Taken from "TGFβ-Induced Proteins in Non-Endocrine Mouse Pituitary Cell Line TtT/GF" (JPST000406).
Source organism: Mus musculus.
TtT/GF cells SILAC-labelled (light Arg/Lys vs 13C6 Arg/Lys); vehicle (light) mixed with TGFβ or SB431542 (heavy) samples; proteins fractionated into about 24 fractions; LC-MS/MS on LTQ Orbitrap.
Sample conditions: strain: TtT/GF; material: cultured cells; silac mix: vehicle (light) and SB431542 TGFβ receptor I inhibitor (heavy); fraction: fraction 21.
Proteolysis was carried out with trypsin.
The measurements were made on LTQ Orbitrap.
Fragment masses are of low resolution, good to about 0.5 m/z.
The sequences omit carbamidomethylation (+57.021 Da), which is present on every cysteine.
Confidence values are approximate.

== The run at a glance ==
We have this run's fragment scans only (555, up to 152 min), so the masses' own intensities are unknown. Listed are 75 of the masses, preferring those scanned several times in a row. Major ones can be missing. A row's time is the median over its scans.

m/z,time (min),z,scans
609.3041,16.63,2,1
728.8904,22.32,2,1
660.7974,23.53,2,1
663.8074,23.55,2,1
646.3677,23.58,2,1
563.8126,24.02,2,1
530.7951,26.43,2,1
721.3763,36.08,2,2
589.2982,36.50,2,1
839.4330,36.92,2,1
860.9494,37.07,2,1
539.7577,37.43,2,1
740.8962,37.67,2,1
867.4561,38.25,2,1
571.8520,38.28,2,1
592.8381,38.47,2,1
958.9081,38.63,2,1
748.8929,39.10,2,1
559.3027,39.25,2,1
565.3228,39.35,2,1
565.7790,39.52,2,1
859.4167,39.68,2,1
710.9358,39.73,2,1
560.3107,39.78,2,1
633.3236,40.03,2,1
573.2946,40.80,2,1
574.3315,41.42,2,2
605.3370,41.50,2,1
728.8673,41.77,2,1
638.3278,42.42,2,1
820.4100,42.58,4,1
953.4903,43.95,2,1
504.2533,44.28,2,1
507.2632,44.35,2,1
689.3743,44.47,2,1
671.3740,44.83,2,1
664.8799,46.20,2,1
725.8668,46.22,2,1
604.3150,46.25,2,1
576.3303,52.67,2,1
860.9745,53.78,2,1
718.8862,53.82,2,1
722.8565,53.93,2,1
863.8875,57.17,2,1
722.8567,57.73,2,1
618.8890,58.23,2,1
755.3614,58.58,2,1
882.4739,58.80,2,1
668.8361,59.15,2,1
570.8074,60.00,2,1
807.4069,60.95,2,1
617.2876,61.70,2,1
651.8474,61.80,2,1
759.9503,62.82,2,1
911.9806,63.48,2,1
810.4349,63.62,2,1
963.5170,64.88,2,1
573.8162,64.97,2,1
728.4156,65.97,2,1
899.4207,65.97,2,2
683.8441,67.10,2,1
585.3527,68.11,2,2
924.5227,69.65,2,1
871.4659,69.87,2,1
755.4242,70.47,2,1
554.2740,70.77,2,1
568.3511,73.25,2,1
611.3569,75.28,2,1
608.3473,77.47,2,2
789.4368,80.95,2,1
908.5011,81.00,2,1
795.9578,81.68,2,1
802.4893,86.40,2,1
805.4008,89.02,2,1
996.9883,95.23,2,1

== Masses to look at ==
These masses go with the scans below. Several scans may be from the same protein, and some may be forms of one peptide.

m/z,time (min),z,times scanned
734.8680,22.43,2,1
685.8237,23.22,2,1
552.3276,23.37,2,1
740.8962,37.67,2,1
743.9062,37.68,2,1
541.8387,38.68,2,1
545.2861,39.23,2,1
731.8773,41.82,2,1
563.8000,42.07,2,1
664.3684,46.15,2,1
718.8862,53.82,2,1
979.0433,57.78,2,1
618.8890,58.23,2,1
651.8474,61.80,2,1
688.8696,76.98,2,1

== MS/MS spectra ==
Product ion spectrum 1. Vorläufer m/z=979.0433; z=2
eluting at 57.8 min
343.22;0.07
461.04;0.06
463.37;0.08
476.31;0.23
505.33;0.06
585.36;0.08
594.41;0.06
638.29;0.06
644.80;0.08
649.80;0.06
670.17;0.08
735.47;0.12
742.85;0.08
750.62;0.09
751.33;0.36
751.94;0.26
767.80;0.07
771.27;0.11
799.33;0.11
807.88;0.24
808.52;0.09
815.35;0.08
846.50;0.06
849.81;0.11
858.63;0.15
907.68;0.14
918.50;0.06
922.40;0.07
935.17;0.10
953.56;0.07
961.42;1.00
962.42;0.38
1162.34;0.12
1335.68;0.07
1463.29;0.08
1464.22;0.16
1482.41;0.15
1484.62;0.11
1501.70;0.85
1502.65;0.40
Proposed peptides:
  IQTLPNQNQSQTQPLLK(+6.02) [90%]
Protein: Cell division cycle and apoptosis regulator protein 1 (Ccar1, Q8CH18)
Annotated peaks:
mz,ion
476.31,y4
461.04,y8(2+)
1162.34,y10
1501.70,y13
751.33,y13(2+)
807.88,y14(2+)
858.63,y15(2+)
922.40,y16(2+)
343.22,b3
815.35,y7-H2O
1484.62,y13-NH3
1335.68,b12-H2O
1502.65,y13 M+1

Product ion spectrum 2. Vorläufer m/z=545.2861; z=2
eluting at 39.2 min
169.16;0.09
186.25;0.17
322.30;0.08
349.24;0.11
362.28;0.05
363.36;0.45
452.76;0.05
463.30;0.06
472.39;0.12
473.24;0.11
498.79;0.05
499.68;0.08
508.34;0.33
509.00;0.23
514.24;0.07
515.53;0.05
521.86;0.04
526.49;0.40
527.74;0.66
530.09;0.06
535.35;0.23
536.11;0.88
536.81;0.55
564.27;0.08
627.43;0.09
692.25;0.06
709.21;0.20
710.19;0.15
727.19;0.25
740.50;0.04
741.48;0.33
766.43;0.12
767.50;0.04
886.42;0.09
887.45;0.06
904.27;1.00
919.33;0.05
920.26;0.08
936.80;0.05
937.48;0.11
Proposed peptides:
  GQYNTYPIK(+6.02) [99%]
Protein: Protein transport protein Sec61 subunit alpha isoform 1 (Sec61a1, P61620)
Annotated peaks:
mz,ion
363.36,y3
526.49,y4
627.43,y5
741.48,y6
452.76,y7(2+)
186.25,b2
349.24,b3
463.30,b4
564.27,b5
937.48,b8
362.28,y6-H2O(2+)
169.16,b2-NH3
919.33,b8-H2O
536.11,prec-H2O(2+)

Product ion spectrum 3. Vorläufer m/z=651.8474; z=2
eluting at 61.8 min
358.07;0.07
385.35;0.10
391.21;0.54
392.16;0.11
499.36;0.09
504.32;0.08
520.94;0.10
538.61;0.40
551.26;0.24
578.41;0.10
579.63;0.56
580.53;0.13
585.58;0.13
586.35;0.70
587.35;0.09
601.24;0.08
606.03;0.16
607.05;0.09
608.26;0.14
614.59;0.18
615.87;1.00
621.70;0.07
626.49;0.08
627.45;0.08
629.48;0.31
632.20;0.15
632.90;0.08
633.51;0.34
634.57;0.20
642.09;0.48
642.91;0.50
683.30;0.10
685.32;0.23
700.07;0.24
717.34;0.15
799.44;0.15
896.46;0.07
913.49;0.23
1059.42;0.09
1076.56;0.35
Proposed peptides:
  LLYNNVSNFGR(+6.02) [99%]
Protein: Clathrin heavy chain 1 (Cltc, Q68FD5)
Annotated peaks:
mz,ion
385.35,y3
499.36,y4
586.35,y5
685.32,y6
799.44,y7
913.49,y8
1076.56,y9
538.61,y9(2+)
504.32,b4
717.34,b6
896.46,y8-NH3
1059.42,y9-NH3
601.24,b5-NH3
642.91,prec-H2O(2+)
587.35,y5 M+1

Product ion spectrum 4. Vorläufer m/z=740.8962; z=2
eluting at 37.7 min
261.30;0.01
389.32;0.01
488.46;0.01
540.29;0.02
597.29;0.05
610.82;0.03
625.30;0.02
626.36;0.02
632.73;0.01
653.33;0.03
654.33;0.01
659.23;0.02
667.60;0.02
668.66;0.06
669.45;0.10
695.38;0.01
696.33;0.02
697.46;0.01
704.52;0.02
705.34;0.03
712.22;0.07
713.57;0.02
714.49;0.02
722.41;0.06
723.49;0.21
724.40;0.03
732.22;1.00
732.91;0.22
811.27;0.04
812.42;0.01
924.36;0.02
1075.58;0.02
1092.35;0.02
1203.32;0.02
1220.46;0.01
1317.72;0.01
Proposed peptides:
  QTAQQIVSHVQNK [99%]
Protein: Constitutive coactivator of PPAR-gamma-like protein 1 (FAM120A, Q6A0A9)
Annotated peaks:
mz,ion
625.30,y5
712.22,y6
811.27,y7
924.36,y8
626.36,y11(2+)
1220.46,b11
610.82,b11(2+)
540.29,b5-NH3
653.33,b6-NH3
732.22,prec-H2O(2+)
654.33,b6-NH3 M+1
812.42,y7 M+1

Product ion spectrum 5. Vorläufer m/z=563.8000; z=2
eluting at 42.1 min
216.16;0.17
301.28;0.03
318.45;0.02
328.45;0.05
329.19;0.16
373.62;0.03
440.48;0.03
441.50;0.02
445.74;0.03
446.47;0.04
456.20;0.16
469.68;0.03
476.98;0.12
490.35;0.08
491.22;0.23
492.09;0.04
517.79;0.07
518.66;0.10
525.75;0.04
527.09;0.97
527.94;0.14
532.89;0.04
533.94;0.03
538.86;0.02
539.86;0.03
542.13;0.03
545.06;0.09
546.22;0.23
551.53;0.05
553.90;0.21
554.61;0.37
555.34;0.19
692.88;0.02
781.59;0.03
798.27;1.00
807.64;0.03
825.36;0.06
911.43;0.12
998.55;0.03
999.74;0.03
Proposed peptides: no peptide assigned

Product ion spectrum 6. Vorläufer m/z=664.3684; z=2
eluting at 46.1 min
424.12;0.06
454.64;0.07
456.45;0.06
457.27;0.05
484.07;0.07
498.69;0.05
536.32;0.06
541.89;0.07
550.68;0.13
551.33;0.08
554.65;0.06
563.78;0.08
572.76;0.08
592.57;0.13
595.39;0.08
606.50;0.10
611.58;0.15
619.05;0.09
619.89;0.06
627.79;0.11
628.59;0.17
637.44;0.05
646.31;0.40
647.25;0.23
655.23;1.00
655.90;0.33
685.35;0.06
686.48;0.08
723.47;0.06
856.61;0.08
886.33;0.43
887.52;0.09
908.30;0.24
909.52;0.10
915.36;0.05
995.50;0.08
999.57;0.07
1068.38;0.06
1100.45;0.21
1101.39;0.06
Proposed peptides:
  LNTIYQNNLTK(+6.02) [99%]
Protein: Glutathione reductase, mitochondrial (Gsr, P47791)
Annotated peaks:
mz,ion
595.39,y5
723.47,y6
886.33,y7
999.57,y8
1100.45,y9
550.68,y9(2+)
424.12,b4-H2O
655.23,prec-H2O(2+)
887.52,y7 M+1
1101.39,y9 M+1

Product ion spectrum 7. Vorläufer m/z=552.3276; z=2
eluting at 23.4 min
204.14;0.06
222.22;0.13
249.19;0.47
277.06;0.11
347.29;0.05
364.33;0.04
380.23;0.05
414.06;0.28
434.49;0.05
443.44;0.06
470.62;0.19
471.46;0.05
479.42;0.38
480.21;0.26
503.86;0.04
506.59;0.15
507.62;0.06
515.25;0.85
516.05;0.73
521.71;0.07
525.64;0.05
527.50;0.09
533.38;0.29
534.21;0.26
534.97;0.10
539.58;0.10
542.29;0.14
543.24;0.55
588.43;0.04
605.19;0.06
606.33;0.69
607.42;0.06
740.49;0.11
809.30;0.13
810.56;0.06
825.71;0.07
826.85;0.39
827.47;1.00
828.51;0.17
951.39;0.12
Proposed peptides:
  YISK(+6.02)PENLK(+6.02) [99%]
Protein: Calcium-binding protein 39-like (Cab39l, Q9DB16) (or a close relative)
Annotated peaks:
mz,ion
380.23,y3
606.33,y5
740.49,y6
827.47,y7
277.06,b2
364.33,b3
951.39,b8
588.43,y5-H2O
249.19,a2
543.24,prec-H2O(2+)
607.42,y5 M+1
828.51,y7 M+1

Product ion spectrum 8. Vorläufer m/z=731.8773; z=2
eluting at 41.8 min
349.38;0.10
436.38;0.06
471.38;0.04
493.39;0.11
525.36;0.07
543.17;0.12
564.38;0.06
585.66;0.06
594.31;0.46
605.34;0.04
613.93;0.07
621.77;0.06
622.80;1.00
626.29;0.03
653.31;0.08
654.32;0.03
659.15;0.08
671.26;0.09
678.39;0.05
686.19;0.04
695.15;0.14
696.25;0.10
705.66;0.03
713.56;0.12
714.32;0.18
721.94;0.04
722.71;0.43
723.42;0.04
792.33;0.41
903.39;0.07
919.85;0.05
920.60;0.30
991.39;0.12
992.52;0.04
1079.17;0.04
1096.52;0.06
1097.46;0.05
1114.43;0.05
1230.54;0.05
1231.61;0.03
Proposed peptides:
  VQVDRPPQGHSSR [90%]
Protein: DNA-directed RNA polymerase, mitochondrial (Polrmt, Q8BKF1)
Annotated peaks:
mz,ion
349.38,y3
543.17,y5
671.26,y6
695.15,b6
792.33,b7
920.60,b8
1114.43,b10
653.31,y6-H2O
678.39,b6-NH3
903.39,b8-NH3
1096.52,b10-H2O
722.71,prec-H2O(2+)

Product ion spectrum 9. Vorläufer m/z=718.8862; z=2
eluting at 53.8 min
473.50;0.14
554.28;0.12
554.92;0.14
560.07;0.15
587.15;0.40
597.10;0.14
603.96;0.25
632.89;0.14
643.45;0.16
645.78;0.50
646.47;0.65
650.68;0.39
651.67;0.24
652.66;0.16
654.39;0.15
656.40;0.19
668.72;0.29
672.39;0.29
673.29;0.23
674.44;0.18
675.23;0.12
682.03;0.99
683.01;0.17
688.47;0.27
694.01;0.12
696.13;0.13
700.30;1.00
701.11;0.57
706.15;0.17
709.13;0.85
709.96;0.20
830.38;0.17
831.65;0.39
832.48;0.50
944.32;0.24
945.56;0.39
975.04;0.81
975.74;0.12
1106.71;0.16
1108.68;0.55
Proposed peptides:
  TGAVYLCPLTAHK(+6.02) [99%]
Protein: Integrin alpha-3 (Itga3, Q62470)
Annotated peaks:
mz,ion
672.39,y6
832.48,y7
945.56,y8
473.50,y8(2+)
1108.68,y9
554.92,y9(2+)
654.39,y6-H2O

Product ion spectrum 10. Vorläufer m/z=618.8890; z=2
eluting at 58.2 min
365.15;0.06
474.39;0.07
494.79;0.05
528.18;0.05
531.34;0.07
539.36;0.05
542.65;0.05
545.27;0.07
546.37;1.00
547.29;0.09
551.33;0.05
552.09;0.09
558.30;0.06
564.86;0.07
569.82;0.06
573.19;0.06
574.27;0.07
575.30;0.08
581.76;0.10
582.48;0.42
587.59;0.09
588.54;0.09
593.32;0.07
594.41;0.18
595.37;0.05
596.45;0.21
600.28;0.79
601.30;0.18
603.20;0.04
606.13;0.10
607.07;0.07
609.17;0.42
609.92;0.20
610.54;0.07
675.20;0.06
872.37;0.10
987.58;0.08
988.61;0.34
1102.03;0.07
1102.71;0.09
Proposed peptides:
  K(+6.02)NPQAVLDVLK(+6.02) [99%]
Protein: Serine/threonine-protein kinase PAK 2 (Pak2, Q8CIN4) (or a close relative)
Annotated peaks:
mz,ion
365.15,y3
593.32,y5
988.61,y9
494.79,y9(2+)
1102.71,y10
552.09,y10(2+)
474.39,b4
545.27,b5
872.37,b8
575.30,y5-H2O
528.18,b5-NH3

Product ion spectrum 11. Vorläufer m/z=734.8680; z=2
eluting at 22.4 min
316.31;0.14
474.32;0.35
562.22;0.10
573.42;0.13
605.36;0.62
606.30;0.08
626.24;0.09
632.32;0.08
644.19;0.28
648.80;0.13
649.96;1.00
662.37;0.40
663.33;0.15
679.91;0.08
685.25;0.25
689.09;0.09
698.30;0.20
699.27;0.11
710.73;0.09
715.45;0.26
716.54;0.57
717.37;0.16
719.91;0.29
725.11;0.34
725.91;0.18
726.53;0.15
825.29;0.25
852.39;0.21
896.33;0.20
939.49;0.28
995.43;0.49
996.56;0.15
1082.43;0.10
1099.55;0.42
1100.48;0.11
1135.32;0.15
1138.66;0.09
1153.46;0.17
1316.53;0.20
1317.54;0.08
Proposed peptides:
  VAAQCSHAAVSAYK(+6.02) [99%]
Protein: Peptidyl-tRNA hydrolase 2, mitochondrial (Ptrh2, Q8R2Y8)
Annotated peaks:
mz,ion
316.31,y2
474.32,y4
573.42,y5
644.19,y6
715.45,y7
852.39,y8
939.49,y9
1099.55,y10
649.96,y12(2+)
685.25,y13(2+)
825.29,b8
896.33,b9
995.43,b10
1082.43,b11
1153.46,b12
1316.53,b13
626.24,y6-H2O
698.30,y7-NH3
605.36,y11-H2O(2+)
699.27,y7-NH3 M+1
996.56,b10 M+1
1100.48,y10 M+1
1317.54,b13 M+1

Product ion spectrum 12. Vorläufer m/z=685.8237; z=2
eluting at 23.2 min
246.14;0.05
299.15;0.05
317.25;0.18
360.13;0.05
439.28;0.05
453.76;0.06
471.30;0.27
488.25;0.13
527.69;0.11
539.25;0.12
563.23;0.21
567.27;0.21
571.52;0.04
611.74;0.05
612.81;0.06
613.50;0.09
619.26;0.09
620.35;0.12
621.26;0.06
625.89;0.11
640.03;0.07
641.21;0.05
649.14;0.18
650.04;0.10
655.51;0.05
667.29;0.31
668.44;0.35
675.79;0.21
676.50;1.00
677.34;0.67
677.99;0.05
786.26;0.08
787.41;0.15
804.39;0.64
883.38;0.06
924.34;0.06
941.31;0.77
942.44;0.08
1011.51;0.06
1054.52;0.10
Proposed peptides:
  MNALHQGMQANR [99%]
Protein: Glucose-6-phosphate 1-dehydrogenase X (G6pdx, Q00612)
Annotated peaks:
mz,ion
360.13,y3
488.25,y4
619.26,y5
804.39,y7
941.31,y8
1054.52,y9
527.69,y9(2+)
563.23,y10(2+)
620.35,y11(2+)
246.14,b2
317.25,b3
567.27,b5
883.38,b8
1011.51,b9
787.41,y7-NH3
924.34,y8-NH3
299.15,b3-H2O
539.25,a5
667.29,a6
471.30,y8(2+) or y4-NH3
942.44,y8 M+1

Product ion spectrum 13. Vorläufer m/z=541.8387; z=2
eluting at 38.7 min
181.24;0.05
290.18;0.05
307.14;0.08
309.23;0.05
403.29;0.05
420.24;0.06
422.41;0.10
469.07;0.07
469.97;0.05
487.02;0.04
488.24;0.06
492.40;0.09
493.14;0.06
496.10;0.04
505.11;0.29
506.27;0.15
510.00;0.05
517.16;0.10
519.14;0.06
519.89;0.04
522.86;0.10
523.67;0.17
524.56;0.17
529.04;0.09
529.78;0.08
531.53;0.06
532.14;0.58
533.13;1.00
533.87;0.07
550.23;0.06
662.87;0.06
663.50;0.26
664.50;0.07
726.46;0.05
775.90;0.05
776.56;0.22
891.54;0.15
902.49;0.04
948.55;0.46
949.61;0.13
Proposed peptides:
  K(+6.02)GDIIQLQR(+6.02) [99%]
Protein: Bifunctional glutamate/proline--tRNA ligase (Eprs1, Q8CGC7)
Annotated peaks:
mz,ion
181.24,y1
309.23,y2
422.41,y3
550.23,y4
663.50,y5
776.56,y6
891.54,y7
948.55,y8
307.14,b3
420.24,b4
902.49,b8
290.18,b3-NH3
403.29,b4-NH3
533.13,prec-H2O(2+)
664.50,y5 M+1
949.61,y8 M+1

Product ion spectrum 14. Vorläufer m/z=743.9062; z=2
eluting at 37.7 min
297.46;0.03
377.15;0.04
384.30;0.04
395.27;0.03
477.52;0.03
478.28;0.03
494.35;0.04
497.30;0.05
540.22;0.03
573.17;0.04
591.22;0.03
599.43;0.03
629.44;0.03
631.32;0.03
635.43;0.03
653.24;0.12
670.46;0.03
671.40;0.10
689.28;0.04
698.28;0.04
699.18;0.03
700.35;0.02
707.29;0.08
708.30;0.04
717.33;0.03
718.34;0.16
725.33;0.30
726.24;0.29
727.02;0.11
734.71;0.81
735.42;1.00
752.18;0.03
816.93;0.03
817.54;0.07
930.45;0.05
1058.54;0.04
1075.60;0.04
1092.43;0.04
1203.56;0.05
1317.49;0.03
Against scan 4, this peptide measures about 6.02 Da heavier. Shifted by that mass, divided by the ion's charge: that scan's y5 to 631.32, y6 to 718.34, y7 to 817.54, y8 to 930.45, y11(2+) to 629.44.
Proposed peptides:
  QTAQQIVSHVQNK(+6.02) [99%]
Protein: Constitutive coactivator of PPAR-gamma-like protein 1 (FAM120A, Q6A0A9)
Annotated peaks:
mz,ion
395.27,y3
494.35,y4
631.32,y5
718.34,y6
817.54,y7
930.45,y8
1058.54,y9
629.44,y11(2+)
670.46,b6
1092.43,b10
377.15,y3-H2O
540.22,b5-NH3
653.24,b6-NH3
1075.60,b10-NH3
1203.56,b11-NH3
1317.49,b12-NH3
734.71,prec-H2O(2+)

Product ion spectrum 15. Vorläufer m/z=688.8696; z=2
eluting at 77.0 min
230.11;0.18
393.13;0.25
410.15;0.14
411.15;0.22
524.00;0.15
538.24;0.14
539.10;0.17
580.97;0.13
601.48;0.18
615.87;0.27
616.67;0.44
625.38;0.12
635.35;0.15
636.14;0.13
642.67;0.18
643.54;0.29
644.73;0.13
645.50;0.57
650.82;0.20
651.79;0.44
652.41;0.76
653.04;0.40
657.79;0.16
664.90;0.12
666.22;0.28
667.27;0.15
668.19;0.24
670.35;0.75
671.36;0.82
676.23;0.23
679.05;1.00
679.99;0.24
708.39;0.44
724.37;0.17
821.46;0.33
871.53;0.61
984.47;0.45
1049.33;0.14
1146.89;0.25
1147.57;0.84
Proposed peptides:
  TQYIFNNMVLK(+6.02) [70%]
Protein: Alpha-mannosidase 2 (Man2a1, P27046), if the peptide is right
Annotated peaks:
mz,ion
724.37,y6
871.53,y7
984.47,y8
1147.57,y9
230.11,b2
393.13,b3
635.35,b5-H2O

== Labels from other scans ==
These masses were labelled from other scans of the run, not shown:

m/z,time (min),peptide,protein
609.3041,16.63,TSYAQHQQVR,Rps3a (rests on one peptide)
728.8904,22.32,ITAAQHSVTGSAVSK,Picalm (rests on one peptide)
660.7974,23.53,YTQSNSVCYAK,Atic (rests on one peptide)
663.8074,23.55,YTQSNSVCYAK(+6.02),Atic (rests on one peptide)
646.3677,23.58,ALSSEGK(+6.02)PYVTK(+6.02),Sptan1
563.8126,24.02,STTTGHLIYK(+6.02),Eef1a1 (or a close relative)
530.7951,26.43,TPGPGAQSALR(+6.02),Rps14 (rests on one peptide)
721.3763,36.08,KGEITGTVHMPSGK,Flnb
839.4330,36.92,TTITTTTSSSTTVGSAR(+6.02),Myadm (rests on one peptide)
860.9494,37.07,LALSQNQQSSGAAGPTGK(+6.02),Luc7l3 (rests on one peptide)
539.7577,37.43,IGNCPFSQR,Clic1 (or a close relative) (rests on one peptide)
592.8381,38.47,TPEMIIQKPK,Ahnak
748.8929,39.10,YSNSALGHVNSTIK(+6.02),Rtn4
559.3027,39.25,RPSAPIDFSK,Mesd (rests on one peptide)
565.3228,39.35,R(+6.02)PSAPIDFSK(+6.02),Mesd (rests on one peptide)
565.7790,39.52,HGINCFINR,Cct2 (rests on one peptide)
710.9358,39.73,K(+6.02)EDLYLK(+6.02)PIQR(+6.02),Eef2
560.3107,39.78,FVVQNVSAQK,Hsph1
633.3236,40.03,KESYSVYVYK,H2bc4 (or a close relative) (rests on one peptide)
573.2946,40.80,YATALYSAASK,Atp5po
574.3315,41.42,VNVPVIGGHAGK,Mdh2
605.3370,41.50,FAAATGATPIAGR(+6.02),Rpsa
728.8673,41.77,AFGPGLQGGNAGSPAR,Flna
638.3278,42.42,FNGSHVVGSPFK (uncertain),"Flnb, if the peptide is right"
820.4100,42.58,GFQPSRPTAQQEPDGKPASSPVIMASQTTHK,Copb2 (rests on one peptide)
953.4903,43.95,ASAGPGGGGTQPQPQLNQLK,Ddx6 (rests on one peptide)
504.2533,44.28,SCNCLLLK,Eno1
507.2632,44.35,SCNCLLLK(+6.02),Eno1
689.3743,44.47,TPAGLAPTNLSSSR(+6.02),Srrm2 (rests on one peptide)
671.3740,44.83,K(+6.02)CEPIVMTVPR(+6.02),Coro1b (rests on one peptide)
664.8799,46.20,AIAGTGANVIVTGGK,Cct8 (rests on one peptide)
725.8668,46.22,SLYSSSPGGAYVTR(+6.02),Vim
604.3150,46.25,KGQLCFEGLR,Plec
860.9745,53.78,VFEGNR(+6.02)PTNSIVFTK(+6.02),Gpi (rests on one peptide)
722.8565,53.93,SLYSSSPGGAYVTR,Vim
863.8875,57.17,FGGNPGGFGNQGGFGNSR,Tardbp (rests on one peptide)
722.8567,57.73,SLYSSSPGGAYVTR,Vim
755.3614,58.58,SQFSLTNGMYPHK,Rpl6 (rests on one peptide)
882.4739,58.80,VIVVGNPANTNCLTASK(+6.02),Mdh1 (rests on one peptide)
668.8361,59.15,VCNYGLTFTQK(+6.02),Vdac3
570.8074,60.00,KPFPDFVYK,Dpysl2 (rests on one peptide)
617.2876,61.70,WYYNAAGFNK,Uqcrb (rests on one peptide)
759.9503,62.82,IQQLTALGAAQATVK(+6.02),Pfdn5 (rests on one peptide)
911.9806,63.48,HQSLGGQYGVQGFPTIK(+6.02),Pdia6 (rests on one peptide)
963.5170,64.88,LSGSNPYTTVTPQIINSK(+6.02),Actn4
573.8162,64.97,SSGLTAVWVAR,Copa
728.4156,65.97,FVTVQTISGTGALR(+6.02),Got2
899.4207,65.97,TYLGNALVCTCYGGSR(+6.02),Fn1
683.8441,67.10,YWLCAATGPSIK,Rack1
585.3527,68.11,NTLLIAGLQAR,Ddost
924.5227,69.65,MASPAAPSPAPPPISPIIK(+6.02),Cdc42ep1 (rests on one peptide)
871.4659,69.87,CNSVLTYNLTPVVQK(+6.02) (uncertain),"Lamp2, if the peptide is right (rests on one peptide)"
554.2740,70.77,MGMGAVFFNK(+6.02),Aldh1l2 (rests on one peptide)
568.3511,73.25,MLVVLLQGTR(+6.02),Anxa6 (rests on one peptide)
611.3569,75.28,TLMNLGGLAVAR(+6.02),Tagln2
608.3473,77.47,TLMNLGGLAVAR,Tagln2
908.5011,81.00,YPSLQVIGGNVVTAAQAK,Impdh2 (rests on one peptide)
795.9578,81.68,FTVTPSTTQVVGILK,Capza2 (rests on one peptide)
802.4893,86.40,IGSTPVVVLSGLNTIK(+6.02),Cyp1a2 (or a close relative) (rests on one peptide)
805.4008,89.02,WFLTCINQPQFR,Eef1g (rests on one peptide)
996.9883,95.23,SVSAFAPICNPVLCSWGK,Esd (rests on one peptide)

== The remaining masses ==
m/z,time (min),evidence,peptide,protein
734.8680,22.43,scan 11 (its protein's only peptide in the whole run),VAAQCSHAAVSAYK(+6.02),Ptrh2 (rests on one peptide)
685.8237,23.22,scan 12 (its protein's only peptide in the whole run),MNALHQGMQANR,G6pdx (rests on one peptide)
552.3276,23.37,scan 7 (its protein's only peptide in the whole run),YISK(+6.02)PENLK(+6.02),Cab39l (or a close relative) (rests on one peptide)
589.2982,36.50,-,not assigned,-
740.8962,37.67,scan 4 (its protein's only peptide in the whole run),QTAQQIVSHVQNK,FAM120A (rests on one peptide)
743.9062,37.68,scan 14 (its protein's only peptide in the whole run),QTAQQIVSHVQNK(+6.02),FAM120A (rests on one peptide)
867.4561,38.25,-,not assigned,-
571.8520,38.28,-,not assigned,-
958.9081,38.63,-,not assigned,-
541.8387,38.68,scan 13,K(+6.02)GDIIQLQR(+6.02),Eprs1
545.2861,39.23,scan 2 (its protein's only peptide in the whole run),GQYNTYPIK(+6.02),Sec61a1 (rests on one peptide)
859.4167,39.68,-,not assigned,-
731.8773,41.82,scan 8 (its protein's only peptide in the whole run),VQVDRPPQGHSSR,Polrmt (rests on one peptide)
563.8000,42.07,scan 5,not assigned,-
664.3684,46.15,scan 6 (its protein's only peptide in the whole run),LNTIYQNNLTK(+6.02),Gsr (rests on one peptide)
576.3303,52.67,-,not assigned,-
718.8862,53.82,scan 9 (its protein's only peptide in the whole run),TGAVYLCPLTAHK(+6.02),Itga3 (rests on one peptide)
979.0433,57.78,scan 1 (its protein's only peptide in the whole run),IQTLPNQNQSQTQPLLK(+6.02),Ccar1 (rests on one peptide)
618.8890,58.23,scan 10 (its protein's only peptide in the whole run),K(+6.02)NPQAVLDVLK(+6.02),Pak2 (or a close relative) (rests on one peptide)
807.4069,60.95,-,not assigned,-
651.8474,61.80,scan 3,LLYNNVSNFGR(+6.02),Cltc
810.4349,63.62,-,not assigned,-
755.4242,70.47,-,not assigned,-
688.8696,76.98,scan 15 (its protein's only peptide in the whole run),TQYIFNNMVLK(+6.02) (uncertain),"Man2a1, if the peptide is right (rests on one peptide)"
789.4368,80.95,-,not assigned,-